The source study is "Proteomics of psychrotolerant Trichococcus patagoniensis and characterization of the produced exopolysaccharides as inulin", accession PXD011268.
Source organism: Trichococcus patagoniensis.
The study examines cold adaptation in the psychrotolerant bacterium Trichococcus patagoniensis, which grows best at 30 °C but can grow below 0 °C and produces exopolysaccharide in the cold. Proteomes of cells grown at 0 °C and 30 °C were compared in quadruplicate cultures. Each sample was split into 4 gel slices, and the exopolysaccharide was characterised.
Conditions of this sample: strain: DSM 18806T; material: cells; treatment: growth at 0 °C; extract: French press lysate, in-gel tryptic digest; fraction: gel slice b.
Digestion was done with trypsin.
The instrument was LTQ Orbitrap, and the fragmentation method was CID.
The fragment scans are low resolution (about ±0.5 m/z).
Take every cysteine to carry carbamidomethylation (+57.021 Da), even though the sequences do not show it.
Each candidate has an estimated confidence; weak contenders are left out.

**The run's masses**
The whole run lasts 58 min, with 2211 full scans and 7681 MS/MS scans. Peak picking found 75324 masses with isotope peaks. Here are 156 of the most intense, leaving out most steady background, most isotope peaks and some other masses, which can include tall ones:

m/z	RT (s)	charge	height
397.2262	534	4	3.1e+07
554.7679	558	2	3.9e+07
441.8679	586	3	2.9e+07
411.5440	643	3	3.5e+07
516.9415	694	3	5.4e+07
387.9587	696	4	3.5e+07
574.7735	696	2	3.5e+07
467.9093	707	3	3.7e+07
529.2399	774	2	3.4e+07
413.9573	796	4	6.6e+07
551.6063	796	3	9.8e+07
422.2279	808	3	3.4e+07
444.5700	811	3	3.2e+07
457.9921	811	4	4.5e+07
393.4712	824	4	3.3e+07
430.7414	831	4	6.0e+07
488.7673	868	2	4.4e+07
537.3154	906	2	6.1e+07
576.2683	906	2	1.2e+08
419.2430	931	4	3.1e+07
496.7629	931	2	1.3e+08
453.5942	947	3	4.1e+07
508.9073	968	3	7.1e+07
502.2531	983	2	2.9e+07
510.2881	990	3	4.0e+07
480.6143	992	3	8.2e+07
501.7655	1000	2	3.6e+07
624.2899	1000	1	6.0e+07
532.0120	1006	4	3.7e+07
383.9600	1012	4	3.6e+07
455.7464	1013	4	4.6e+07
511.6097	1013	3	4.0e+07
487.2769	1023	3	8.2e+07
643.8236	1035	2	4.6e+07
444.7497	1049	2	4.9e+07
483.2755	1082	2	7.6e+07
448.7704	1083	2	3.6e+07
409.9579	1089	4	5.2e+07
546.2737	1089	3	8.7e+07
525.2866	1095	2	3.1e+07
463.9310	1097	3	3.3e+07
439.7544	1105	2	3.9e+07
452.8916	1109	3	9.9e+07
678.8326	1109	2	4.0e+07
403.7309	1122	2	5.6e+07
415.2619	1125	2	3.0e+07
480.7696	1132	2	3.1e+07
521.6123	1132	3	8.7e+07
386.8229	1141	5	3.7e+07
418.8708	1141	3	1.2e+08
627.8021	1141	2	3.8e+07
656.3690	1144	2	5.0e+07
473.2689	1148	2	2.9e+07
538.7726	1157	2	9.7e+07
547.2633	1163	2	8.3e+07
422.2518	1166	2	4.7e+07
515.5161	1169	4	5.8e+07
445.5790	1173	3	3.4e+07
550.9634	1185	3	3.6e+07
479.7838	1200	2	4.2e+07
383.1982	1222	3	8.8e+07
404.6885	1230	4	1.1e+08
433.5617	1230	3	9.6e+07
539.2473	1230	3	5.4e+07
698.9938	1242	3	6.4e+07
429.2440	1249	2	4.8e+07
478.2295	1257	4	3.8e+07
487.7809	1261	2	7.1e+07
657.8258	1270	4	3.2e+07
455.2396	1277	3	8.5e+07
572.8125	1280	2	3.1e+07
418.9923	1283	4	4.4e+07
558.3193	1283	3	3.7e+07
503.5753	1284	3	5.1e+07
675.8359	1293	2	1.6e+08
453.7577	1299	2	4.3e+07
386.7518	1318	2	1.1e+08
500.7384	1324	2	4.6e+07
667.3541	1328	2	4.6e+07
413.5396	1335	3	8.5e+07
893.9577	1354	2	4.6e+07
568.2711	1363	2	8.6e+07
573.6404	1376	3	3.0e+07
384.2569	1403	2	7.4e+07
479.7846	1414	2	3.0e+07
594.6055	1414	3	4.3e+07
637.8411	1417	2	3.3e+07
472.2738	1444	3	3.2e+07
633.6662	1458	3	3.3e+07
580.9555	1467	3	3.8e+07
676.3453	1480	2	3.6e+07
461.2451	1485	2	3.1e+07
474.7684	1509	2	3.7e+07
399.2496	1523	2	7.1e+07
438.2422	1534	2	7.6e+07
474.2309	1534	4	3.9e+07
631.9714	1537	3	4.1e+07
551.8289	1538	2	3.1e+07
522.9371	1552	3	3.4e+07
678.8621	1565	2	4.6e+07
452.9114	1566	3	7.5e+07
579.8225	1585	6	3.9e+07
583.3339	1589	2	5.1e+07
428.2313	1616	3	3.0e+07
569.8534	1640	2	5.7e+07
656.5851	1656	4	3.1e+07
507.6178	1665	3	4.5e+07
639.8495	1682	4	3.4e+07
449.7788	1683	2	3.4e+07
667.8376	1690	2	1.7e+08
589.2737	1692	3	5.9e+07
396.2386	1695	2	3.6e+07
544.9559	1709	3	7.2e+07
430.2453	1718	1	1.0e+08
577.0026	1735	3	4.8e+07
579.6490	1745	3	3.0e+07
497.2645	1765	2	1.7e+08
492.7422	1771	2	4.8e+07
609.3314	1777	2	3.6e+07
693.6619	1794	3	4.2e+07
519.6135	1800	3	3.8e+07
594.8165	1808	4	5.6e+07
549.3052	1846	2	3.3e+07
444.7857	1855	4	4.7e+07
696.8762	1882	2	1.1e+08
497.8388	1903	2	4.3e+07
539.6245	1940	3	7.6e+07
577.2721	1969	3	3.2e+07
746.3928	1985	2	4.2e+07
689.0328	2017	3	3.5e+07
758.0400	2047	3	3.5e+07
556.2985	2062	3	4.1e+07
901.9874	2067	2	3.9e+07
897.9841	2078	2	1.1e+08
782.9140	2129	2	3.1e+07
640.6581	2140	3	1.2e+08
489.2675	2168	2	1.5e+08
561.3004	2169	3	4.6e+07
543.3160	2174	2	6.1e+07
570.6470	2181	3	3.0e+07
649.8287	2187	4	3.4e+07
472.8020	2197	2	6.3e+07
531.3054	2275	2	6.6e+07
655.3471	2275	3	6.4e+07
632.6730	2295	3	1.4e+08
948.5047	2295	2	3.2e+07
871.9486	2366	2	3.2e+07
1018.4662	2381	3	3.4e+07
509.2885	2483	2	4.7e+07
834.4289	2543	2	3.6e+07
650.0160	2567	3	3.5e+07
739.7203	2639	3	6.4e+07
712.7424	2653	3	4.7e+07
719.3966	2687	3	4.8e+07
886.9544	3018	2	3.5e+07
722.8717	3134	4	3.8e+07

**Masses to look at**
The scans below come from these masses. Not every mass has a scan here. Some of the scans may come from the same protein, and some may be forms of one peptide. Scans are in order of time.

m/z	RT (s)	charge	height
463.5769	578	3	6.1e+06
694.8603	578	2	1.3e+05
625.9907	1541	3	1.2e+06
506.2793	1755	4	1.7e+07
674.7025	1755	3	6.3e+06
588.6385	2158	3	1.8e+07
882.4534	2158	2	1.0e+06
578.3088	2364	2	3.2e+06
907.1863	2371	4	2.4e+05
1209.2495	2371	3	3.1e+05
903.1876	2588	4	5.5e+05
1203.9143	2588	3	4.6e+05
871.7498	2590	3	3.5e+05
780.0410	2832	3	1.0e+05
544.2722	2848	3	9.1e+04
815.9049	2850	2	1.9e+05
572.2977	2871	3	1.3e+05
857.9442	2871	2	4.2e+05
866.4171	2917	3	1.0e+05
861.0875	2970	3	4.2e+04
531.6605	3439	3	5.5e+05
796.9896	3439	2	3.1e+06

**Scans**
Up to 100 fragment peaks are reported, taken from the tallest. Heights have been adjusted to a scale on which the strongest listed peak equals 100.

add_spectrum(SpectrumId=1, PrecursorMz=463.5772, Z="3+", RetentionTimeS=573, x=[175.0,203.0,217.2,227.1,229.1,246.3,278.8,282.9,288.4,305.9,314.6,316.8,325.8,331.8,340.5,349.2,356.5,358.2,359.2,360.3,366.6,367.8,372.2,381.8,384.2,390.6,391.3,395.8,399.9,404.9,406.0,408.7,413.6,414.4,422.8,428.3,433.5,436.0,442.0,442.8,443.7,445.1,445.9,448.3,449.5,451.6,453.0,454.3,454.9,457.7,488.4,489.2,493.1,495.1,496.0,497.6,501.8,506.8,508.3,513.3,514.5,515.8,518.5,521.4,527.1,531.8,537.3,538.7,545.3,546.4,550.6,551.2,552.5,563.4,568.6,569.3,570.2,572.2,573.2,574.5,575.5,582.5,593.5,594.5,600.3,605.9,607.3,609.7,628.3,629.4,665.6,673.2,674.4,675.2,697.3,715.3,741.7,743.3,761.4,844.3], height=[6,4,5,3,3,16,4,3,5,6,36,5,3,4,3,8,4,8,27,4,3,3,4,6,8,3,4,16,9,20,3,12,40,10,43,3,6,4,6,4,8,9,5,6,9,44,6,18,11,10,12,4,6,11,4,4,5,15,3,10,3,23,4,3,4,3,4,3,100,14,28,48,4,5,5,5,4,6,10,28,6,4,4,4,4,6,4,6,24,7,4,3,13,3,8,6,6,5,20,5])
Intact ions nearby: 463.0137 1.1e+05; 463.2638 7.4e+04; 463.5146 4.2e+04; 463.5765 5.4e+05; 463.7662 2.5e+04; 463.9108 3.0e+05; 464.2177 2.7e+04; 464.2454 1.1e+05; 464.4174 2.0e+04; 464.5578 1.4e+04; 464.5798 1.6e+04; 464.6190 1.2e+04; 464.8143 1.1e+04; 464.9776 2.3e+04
Rank 1: RKVEDSEGEIAR (0.99)
From: Phosphoenolpyruvate-protein phosphotransferase (C8U37_10192, A0A2T5IR09)
Peak assignments:
y1	175.0
y2	246.3
b5^2	314.6
y3	359.2
y3+i	360.3
b3	384.2
b7^2	422.8
b8^2	451.6
parent-H2O^3	457.7
y4	488.4
y4+i	489.2
b9-H2O^2	506.8
b4	513.3
b9^2	515.8
y5	545.3
y5+i	546.4
b5	628.3
b5+i	629.4
y6	674.4
y6+i	675.2
b6	715.3
y7	761.4

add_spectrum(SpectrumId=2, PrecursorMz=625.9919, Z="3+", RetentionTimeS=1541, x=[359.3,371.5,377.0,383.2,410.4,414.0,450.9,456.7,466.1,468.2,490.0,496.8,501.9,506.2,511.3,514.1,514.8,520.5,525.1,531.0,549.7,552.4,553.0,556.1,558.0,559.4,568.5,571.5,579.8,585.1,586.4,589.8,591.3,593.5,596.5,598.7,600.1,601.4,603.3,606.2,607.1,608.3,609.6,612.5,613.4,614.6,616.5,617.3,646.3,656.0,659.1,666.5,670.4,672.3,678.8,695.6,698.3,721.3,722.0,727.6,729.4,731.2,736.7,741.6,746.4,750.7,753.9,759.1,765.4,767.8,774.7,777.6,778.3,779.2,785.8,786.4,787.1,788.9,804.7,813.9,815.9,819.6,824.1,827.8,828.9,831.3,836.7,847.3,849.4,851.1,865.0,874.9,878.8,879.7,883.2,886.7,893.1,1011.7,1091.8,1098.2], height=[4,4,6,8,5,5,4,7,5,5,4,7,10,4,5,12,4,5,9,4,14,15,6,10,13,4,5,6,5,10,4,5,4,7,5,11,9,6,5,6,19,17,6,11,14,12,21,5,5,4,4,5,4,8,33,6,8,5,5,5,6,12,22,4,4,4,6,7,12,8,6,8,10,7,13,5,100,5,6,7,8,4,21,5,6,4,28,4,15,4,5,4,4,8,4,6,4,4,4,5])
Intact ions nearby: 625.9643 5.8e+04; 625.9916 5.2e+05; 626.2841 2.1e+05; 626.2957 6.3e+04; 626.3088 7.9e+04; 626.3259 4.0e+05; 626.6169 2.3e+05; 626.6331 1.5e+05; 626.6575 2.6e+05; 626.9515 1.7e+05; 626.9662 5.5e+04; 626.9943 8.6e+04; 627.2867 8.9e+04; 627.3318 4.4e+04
Rank 1: GFVTDIGGRTSHSAIMAR (0.99)
From: Phosphoenolpyruvate-protein phosphotransferase (C8U37_10192, A0A2T5IR09)
Peak assignments:
y15^3	525.1
y16^3	558.0
y17^3	607.1
y12-H2O^2	613.4
b7-H2O	672.3
y13^2	678.8
y14^2	736.7
y15^2	787.1
b16^2	815.9
y16^2	836.7

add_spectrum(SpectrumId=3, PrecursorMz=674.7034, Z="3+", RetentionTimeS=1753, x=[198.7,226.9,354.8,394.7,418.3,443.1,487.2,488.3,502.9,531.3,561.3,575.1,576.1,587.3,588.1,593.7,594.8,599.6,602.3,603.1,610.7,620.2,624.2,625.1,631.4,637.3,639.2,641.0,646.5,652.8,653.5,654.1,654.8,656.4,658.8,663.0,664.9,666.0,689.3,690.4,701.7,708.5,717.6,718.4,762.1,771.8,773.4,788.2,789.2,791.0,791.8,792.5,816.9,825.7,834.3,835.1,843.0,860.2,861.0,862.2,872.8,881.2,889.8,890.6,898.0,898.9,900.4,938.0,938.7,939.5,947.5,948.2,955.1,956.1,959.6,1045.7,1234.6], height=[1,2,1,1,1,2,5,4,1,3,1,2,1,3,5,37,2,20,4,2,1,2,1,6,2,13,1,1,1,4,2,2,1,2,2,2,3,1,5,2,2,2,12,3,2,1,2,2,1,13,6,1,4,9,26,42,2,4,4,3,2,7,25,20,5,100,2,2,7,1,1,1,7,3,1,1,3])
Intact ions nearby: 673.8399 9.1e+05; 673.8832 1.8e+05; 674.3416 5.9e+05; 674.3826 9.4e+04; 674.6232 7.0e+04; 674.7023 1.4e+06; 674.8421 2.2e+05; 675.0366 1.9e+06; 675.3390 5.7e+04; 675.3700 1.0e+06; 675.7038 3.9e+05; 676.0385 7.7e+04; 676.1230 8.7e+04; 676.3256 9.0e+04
Rank 1: LLQSFETAKSEVSAIRDK (0.99)
From: Phosphoenolpyruvate-protein phosphotransferase (C8U37_10192, A0A2T5IR09)
Peak assignments:
y4	531.3
y16^3	599.6
y17^3	637.3
y12^2	652.8
y6	689.3
y6+i	690.4
y13^2	717.6
y14^2	791.0
y15-H2O^2 or y15-NH3^2	825.7
y15^2	834.3
b16^2	881.2
y16-H2O^2 or y16-NH3^2	889.8
y16^2	898.9
b17^2	938.7
y17^2	955.1
b11	1234.6

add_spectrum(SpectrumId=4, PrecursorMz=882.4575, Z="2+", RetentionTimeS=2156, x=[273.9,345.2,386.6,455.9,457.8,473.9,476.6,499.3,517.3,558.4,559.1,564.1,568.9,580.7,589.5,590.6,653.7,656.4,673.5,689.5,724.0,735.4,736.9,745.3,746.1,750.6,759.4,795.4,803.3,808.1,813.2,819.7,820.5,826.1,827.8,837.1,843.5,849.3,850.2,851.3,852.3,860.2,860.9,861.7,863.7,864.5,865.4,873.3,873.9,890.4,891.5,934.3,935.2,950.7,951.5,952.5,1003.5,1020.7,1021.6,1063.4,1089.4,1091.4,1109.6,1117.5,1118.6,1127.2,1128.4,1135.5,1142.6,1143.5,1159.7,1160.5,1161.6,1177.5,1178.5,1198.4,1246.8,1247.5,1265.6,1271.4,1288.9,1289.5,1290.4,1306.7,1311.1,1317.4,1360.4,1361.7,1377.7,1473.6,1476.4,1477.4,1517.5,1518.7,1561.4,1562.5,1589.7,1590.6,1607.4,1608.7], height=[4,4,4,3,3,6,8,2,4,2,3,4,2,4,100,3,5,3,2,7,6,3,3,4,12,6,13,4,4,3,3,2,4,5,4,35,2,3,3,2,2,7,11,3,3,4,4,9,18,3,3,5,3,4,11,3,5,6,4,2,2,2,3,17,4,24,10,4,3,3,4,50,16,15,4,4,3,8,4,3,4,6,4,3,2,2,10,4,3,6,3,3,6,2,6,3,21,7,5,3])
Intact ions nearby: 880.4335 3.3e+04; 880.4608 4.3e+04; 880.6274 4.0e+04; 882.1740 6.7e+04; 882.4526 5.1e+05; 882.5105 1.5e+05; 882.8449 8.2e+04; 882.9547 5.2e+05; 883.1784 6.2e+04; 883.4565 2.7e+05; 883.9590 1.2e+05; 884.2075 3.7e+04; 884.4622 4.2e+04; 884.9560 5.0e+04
Rank 1: ICLAEPEMFRTQLR (0.99)
From: Phosphoenolpyruvate-protein phosphotransferase (C8U37_10192, A0A2T5IR09)
Peak assignments:
y4-H2O	499.3
y4	517.3
a5	559.1
y9^2	589.5
y5	673.5
y12^2	746.1
b7	813.2
y6	820.5
parent-H2O^2	873.3
y7	951.5
y7+i	952.5
b9	1091.4
y9-NH3	1160.5
y9-NH3+i	1161.6
y9	1177.5
y9+i	1178.5
b10	1247.5
y10-NH3	1289.5
y10-NH3+i	1290.4
y10	1306.7
y11-NH3	1360.4
y11	1377.7
b13	1589.7
b13+i	1590.6

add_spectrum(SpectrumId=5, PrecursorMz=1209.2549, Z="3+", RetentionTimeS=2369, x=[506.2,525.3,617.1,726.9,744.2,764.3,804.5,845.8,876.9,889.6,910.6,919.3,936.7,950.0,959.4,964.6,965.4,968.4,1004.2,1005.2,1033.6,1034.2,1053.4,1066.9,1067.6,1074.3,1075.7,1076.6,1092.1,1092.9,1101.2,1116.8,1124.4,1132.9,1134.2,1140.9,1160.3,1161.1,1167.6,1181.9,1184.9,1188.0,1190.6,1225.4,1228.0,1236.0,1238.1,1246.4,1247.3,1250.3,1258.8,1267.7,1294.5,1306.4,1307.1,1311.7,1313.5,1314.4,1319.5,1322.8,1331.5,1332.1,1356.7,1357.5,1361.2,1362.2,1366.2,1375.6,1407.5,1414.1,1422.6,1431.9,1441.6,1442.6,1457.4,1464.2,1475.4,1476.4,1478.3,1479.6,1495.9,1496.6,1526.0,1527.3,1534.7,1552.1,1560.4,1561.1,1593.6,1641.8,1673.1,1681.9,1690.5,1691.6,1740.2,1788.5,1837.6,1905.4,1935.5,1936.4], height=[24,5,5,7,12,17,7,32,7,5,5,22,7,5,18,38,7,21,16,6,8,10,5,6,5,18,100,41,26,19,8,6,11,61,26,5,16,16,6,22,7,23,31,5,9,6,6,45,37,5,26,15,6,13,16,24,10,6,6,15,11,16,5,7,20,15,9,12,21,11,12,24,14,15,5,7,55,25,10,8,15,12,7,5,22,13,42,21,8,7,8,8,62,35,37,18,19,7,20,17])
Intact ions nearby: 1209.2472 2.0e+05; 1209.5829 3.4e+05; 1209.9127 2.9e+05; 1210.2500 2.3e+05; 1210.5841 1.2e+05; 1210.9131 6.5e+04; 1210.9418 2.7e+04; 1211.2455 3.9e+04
Rank 1: VNKTDGEFLEIDNPSEM[+15.9949]PDATTIQSIEEPYVK (0.99)
From: Elongation factor 4 (lepA, A0A2T5ILN8)
Peak assignments:
y4	506.2
y5-H2O	617.1
b7	744.2
y6	764.3
y15^2	845.8
y16^2	919.3
b17-H2O^2	959.4
b17^2	968.4
b9	1004.2
b9+i	1005.2
y19-H2O^2	1066.9
b19^2 or y9-H2O	1074.3
y19^2	1075.7
y9	1092.1
y20^2	1132.9
b21^2	1160.3
y21^2	1190.6
y22-H2O^2	1238.1
b11	1246.4
b11+i	1247.3
b23^2	1267.7
y11	1306.4
y23^2	1311.7
b24^2	1331.5
b12	1361.2
b12+i	1362.2
y12	1407.5
b26-H2O^2	1422.6
b26^2	1431.9
y25^2	1441.6
b13-H2O	1457.4
b13	1475.4
b13+i	1476.4
b27^2	1495.9
y27^2	1534.7
b28^2	1560.4
y14	1593.6
y15 or b30^2	1690.5
b31^2	1740.2
b16	1788.5
y16	1837.6
b17	1935.5
b17+i	1936.4

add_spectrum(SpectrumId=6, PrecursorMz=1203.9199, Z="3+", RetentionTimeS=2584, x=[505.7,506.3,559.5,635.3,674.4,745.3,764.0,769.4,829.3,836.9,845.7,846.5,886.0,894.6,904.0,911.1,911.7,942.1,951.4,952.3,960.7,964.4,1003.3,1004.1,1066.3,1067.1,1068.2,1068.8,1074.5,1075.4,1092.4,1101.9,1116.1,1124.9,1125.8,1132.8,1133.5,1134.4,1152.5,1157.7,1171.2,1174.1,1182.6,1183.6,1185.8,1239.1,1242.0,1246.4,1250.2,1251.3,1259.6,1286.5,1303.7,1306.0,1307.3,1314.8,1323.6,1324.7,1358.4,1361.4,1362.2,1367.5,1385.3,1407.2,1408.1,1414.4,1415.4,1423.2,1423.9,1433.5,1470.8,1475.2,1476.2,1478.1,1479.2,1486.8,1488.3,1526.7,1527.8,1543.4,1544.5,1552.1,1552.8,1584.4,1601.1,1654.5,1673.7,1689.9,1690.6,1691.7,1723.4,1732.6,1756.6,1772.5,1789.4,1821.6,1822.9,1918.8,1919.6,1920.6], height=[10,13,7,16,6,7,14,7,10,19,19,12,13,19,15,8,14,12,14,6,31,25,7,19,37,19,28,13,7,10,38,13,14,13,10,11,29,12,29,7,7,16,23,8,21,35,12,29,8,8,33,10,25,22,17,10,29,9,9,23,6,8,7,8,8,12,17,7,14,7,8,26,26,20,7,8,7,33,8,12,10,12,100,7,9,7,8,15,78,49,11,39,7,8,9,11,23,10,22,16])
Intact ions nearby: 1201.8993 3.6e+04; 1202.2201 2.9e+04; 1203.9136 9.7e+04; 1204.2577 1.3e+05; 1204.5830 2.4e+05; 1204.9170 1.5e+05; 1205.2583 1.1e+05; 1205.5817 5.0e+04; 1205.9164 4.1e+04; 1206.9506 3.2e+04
Against scan 5, the neutral mass is about 16.00 Da lighter. Shared peaks include scan 5's b11, b12, y4, y6, y9 and y15^2. Shifted by that mass, divided by the ion's charge: that scan's b17 to 1919.6, b17^2 to 960.7, b21^2 to 1152.5, b23^2 to 1259.6, b24^2 to 1323.6.
Rank 1: VNKTDGEFLEIDNPSEMPDATTIQSIEEPYVK (0.99)
From: Elongation factor 4 (lepA, A0A2T5ILN8)
Peak assignments:
y4	506.3
y5	635.3
y6	764.0
y15^2	845.7
b16^2	894.6
y16^2	911.7
b17-H2O^2	951.4
b17^2	960.7
y8	964.4
b19^2	1066.3
y19^2	1068.2
y9	1092.4
b20^2	1101.9
y20^2	1124.9
y30^3	1132.8
b21^2	1152.5
y21^2	1182.6
y22^2	1239.1
b11	1246.4
b23^2	1259.6
y23^2	1303.7
b24^2	1323.6
b12	1361.4
b25^2	1367.5
b26^2	1423.9
y25^2	1433.5
b27^2	1488.3
y27^2	1526.7
b28^2	1552.8
y28^2	1584.4
b29^2	1601.1
y15	1690.6
y15+i	1691.7
b31^2	1732.6
y16	1821.6
b17	1919.6
b17+i	1920.6

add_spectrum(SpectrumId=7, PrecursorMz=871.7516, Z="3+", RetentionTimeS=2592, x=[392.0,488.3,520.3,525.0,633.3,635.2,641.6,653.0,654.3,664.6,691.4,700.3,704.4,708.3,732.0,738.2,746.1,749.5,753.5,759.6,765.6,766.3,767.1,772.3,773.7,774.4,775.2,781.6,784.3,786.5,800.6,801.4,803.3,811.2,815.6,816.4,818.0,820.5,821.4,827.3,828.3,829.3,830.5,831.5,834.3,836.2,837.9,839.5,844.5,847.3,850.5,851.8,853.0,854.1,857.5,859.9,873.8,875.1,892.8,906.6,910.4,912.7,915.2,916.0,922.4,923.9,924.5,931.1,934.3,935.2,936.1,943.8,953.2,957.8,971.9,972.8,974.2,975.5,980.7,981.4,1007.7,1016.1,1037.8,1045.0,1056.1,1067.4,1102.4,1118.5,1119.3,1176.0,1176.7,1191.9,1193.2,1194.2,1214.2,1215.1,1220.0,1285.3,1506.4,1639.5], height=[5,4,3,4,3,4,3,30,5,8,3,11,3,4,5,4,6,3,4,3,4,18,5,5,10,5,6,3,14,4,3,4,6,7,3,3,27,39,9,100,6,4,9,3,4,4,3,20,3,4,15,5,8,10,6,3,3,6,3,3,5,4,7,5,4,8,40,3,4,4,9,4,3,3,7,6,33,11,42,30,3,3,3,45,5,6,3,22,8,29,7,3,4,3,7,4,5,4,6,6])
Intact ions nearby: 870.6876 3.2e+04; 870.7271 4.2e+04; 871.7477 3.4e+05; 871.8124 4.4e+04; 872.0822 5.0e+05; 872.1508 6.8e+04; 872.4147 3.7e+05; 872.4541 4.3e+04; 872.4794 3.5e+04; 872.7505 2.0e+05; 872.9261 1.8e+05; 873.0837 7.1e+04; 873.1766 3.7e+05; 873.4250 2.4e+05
Rank 1: M[+15.9949]KQVGSVEVPQEAFMAVLKM[+15.9949]DED (0.99)
From: Elongation factor 4 (lepA, A0A2T5ILN8)
Peak assignments:
y4	525.0
y5	653.0
b12^2	664.6
b13^2	700.3
b7	746.1
y6	766.3
b14^2	773.7
b21^3	784.3
y14^2	820.5
b22^3	827.3
b15^2	839.5
b8	875.1
b17^2	924.5
y16^2	934.3
y8	936.1
b9	974.2
b18^2	980.7
b19^2	1045.0
y9	1067.4
b20^2	1118.5
b21^2	1176.0
y10	1214.2
y10+i	1215.1
y11	1285.3
y14	1639.5

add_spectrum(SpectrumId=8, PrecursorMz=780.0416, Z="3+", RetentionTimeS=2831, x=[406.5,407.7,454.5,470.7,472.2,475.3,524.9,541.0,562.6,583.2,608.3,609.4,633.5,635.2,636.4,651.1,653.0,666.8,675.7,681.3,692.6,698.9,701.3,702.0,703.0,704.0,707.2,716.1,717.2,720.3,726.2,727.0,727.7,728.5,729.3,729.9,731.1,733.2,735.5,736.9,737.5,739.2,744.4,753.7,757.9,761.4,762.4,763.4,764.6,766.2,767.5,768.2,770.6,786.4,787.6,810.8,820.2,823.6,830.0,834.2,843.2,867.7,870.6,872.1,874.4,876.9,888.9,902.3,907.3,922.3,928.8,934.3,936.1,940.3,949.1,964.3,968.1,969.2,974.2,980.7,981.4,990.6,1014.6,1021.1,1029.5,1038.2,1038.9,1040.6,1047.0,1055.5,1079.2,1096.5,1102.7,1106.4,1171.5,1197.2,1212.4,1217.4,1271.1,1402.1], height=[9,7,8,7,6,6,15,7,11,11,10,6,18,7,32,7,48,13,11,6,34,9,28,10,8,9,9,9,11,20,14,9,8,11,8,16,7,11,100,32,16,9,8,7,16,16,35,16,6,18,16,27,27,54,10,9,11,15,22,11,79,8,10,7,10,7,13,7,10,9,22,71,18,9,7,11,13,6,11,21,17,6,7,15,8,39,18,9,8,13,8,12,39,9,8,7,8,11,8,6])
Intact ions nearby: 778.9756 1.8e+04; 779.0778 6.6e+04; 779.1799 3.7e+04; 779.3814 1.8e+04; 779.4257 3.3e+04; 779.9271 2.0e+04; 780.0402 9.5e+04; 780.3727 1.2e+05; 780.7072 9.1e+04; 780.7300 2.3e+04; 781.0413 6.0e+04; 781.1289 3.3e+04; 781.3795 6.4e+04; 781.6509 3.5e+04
Compared with scan 7, the neutral mass is about 275.13 Da lighter. The peaks in common include scan 7's y4, y5, y6, y8, y14^2 and y16^2. Moved by the same mass, divided by the ion's charge: scan 7's b13^2 to 562.6 (b11^2 here), b14^2 to 636.4 (b12^2 here), b15^2 to 702.0 (b13^2 here), b17^2 to 786.4 (b15^2 here), b18^2 to 843.2 (b16^2 here).
Rank 1: QVGSVEVPQEAFMAVLKM[+15.9949]DED (0.90)
From: Elongation factor 4 (lepA, A0A2T5ILN8)
Peak assignments:
y4	524.9
b11^2	562.6
b12^2	636.4
y5	653.0
b7-H2O	681.3
b13^2	702.0
b14^2	736.9
y6	766.2
b15^2	786.4
y14^2	820.2
b16^2	843.2
b17^2 or b9-NH3	907.3
y16^2	934.3
y8	936.1
b18^2	980.7
b19^2	1038.2
b20^2	1102.7

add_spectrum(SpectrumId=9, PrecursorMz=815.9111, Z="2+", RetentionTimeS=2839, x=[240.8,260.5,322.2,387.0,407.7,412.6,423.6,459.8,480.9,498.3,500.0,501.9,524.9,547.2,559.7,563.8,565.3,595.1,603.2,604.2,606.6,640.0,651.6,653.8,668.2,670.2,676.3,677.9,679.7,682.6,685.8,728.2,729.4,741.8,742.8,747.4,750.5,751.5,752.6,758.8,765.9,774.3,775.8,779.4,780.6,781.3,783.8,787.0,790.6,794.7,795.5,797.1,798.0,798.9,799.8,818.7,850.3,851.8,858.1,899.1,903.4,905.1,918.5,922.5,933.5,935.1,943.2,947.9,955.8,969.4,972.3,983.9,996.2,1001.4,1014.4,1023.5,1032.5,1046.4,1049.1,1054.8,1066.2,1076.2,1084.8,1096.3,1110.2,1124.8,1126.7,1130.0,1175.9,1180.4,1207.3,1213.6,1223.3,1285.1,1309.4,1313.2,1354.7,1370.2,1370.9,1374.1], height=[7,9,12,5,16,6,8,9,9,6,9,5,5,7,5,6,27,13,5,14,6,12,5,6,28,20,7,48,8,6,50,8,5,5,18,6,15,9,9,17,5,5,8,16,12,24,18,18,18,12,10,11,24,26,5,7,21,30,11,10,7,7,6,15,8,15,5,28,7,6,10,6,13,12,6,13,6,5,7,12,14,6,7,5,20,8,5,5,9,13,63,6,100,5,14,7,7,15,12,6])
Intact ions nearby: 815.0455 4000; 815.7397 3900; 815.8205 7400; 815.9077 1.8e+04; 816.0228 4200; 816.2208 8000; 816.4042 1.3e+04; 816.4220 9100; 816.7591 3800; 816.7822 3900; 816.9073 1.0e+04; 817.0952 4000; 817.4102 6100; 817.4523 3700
Rank 1: IM[+15.9949]FPM[+31.9898]IATLNEFR (0.90)
From: Phosphoenolpyruvate-protein phosphotransferase (C8U37_10192, A0A2T5IR09)
Peak assignments:
y2	322.2
y4-H2O	547.2
y9^2	563.8
y4	565.3
b5	668.2
y5	677.9
y11^2	685.8
y6	779.4
b6	781.3
y7	850.3
b9	1066.2
b10	1180.4
y10	1223.3
b11	1309.4

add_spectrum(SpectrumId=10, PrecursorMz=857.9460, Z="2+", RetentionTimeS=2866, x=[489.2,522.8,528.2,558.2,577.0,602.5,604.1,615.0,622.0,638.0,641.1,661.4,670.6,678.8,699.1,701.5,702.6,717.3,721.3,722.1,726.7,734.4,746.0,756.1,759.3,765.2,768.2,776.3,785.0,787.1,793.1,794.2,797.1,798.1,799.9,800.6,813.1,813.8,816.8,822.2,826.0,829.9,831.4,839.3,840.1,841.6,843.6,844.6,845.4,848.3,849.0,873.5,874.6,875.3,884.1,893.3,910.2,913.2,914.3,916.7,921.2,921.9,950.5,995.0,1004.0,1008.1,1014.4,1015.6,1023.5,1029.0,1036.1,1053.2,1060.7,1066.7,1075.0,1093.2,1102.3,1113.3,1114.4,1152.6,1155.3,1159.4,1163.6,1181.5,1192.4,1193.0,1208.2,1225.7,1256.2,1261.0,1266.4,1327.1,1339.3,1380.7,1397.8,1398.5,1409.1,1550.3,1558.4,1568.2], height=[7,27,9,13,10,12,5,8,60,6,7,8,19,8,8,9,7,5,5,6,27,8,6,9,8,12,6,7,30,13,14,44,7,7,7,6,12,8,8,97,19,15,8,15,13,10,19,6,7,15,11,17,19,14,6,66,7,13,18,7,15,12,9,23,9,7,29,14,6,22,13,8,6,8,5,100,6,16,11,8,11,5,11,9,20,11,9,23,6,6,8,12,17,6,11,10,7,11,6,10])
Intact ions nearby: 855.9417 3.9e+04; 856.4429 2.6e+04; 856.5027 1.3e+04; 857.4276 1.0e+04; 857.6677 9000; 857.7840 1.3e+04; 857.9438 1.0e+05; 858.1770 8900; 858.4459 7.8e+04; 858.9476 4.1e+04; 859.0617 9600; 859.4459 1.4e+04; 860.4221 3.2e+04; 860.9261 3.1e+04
Rank 1: DFLM[+15.9949]VGDVGYLTAGIK (0.99)
From: Elongation factor 4 (lepA, A0A2T5ILN8)
Peak assignments:
b4	522.8
b5-H2O	604.1
b5	622.0
y14^2	726.7
y7	765.2
b7	794.2
y8	822.2
parent-H2O^2	849.0
b8	893.3
y9	921.2
y11	1093.2
b10	1113.3
b10+i	1114.4
y12	1192.4
b11-H2O	1208.2
y13	1339.3
b13	1398.5

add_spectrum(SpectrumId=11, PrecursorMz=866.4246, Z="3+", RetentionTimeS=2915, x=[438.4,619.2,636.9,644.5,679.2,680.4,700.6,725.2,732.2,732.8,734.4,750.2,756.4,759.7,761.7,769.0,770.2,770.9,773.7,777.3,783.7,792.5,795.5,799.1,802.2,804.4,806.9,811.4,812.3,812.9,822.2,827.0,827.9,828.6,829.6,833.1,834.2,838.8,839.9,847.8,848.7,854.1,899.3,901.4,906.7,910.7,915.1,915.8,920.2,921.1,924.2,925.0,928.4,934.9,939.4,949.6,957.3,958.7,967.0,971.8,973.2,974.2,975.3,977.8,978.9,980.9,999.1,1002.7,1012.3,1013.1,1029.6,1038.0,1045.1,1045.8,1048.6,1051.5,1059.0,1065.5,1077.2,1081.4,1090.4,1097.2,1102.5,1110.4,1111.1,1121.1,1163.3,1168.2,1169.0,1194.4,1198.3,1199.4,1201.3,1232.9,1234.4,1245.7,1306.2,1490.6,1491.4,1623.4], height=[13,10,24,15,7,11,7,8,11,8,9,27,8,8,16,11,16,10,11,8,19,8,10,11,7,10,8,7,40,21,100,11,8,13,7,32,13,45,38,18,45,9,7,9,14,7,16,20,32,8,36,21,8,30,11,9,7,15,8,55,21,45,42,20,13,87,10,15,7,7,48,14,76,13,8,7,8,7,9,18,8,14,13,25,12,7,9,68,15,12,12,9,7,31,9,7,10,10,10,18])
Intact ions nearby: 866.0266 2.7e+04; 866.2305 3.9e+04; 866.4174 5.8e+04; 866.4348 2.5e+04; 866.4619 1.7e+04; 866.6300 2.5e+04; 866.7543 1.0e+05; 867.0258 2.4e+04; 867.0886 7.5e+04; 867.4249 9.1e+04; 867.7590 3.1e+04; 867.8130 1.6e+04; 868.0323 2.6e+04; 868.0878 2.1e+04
Relative to scan 7, the neutral mass is about 15.98 Da lighter. Shared peaks include that scan's b9, b14^2, b17^2, b18^2 and b19^2. Moved by the same mass, divided by the ion's charge: scan 7's b20^2 to 1110.4, b21^2 to 1168.2, b22^3 to 822.2, y5 to 636.9, y6 to 750.2.
Rank 1: M[+15.9949]KQVGSVEVPQEAFMAVLKMDED (0.99)
From: Elongation factor 4 (lepA, A0A2T5ILN8)
Peak assignments:
y5	636.9
y6	750.2
b14^2	773.7
y14^2	812.3
b22^3	822.2
y8	920.2
y8+i	921.1
b17^2	924.2
b9-NH3	957.3
b18-H2O^2	971.8
b9	974.2
b18^2	980.9
b19^2	1045.1
y20^2	1097.2
b20^2	1110.4
b21^2	1168.2
y10	1198.3
b22^2	1232.9
y14	1623.4

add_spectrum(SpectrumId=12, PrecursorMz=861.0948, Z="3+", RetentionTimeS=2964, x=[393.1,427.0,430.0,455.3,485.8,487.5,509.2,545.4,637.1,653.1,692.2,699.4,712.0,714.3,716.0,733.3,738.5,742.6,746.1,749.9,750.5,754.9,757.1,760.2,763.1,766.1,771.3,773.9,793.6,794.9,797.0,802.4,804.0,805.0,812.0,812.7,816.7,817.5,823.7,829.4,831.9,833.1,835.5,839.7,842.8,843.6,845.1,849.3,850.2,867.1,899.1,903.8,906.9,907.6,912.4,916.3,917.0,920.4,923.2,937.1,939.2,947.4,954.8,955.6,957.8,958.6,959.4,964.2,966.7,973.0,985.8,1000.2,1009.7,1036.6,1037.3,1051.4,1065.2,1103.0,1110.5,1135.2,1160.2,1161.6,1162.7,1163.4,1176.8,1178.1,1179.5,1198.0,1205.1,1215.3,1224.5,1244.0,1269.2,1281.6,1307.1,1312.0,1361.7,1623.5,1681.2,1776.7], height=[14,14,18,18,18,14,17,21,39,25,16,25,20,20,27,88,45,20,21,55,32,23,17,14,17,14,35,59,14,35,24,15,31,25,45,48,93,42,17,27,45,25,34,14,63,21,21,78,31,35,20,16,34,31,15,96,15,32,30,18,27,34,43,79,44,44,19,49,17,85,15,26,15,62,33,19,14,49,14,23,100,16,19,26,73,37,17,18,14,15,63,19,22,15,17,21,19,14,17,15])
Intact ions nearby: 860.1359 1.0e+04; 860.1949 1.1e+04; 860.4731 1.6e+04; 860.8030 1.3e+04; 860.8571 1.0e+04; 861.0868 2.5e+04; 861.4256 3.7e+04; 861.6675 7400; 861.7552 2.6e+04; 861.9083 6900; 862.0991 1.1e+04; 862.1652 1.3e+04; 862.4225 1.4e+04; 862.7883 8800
Relative to scan 11, this peptide measures about 15.99 Da lighter. Recurring here: that scan's y5, y6, y8, y14 and y14^2. Shifted by that mass, divided by the ion's charge: scan 11's b14^2 to 766.1, b17^2 to 916.3, b18^2 to 973.0, b19^2 to 1037.3, b21^2 to 1160.2.
Rank 1: MKQVGSVEVPQEAFMAVLKMDED (0.99)
From: Elongation factor 4 (lepA, A0A2T5ILN8)
Peak assignments:
b8^2	430.0
y4	509.2
y5	637.1
b13^2	692.2
y6	750.5
b14^2	766.1
b21^3	773.9
y14^2	812.7
b22^3	816.7
y7	849.3
y7+i	850.2
b16^2	867.1
b17^2	916.3
y8	920.4
b18^2	973.0
b19^2	1037.3
y9	1051.4
b20^2	1103.0
b21^2	1160.2
y21^2	1161.6
b22^2	1224.5
y14	1623.5

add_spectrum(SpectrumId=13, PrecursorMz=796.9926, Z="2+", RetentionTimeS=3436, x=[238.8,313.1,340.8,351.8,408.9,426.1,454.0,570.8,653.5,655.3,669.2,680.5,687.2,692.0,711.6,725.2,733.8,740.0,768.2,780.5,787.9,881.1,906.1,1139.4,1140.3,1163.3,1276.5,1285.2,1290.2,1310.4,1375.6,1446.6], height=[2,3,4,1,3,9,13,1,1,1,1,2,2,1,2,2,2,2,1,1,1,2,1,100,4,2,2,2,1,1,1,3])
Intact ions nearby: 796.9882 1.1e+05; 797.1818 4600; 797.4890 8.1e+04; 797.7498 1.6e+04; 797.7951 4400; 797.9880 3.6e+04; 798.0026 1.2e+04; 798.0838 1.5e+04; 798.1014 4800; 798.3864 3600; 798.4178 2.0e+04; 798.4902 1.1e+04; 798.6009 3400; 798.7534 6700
Rank 1: IGLGIPELLEQIVAK (0.99)
From: Elongation factor 4 (lepA, A0A2T5ILN8)
Peak assignments:
a4	313.1
b4	340.8
a5	426.1
b5	454.0
y6	687.2
y10	1139.4
y10+i	1140.3
b12	1276.5
b13	1375.6
b14	1446.6

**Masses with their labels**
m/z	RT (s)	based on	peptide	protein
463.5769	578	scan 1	RKVEDSEGEIAR	Phosphoenolpyruvate-protein phosphotransferase (A0A2T5IR09)
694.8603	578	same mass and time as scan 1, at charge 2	RKVEDSEGEIAR	Phosphoenolpyruvate-protein phosphotransferase (A0A2T5IR09)
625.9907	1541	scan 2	GFVTDIGGRTSHSAIMAR	Phosphoenolpyruvate-protein phosphotransferase (A0A2T5IR09)
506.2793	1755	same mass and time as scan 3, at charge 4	LLQSFETAKSEVSAIRDK	Phosphoenolpyruvate-protein phosphotransferase (A0A2T5IR09)
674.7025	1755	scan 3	LLQSFETAKSEVSAIRDK	Phosphoenolpyruvate-protein phosphotransferase (A0A2T5IR09)
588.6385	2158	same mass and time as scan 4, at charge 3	ICLAEPEMFRTQLR	Phosphoenolpyruvate-protein phosphotransferase (A0A2T5IR09)
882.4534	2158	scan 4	ICLAEPEMFRTQLR	Phosphoenolpyruvate-protein phosphotransferase (A0A2T5IR09)
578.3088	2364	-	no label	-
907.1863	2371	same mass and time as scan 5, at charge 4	VNKTDGEFLEIDNPSEM[+15.9949]PDATTIQSIEEPYVK	lepA
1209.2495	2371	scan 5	VNKTDGEFLEIDNPSEM[+15.9949]PDATTIQSIEEPYVK	lepA
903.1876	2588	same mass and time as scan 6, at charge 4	VNKTDGEFLEIDNPSEMPDATTIQSIEEPYVK	lepA
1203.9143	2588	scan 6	VNKTDGEFLEIDNPSEMPDATTIQSIEEPYVK	lepA
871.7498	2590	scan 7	M[+15.9949]KQVGSVEVPQEAFMAVLKM[+15.9949]DED	lepA
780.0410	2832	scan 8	QVGSVEVPQEAFMAVLKM[+15.9949]DED	lepA
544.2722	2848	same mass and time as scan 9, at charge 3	IM[+15.9949]FPM[+31.9898]IATLNEFR	Phosphoenolpyruvate-protein phosphotransferase (A0A2T5IR09)
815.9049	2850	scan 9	IM[+15.9949]FPM[+31.9898]IATLNEFR	Phosphoenolpyruvate-protein phosphotransferase (A0A2T5IR09)
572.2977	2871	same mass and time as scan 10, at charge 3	DFLM[+15.9949]VGDVGYLTAGIK	lepA
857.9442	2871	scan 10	DFLM[+15.9949]VGDVGYLTAGIK	lepA
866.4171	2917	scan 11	M[+15.9949]KQVGSVEVPQEAFMAVLKMDED	lepA
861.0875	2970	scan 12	MKQVGSVEVPQEAFMAVLKMDED	lepA
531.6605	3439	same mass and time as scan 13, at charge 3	IGLGIPELLEQIVAK	lepA
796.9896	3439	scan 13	IGLGIPELLEQIVAK	lepA

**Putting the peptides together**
- Scans 1, 2, 3, 4 and 9: 5 peptides of Phosphoenolpyruvate-protein phosphotransferase (C8U37_10192, A0A2T5IR09). These scans cover residues 32-61, 180-197, 364-377 and 390-402 of its 577 residues.
- Scans 5, 6, 7, 8, 10, 11, 12 and 13: 5 peptides of Elongation factor 4 (lepA, A0A2T5ILN8). These scans cover residues 174-188, 257-272, 383-414 and 585-607 of its 607 residues.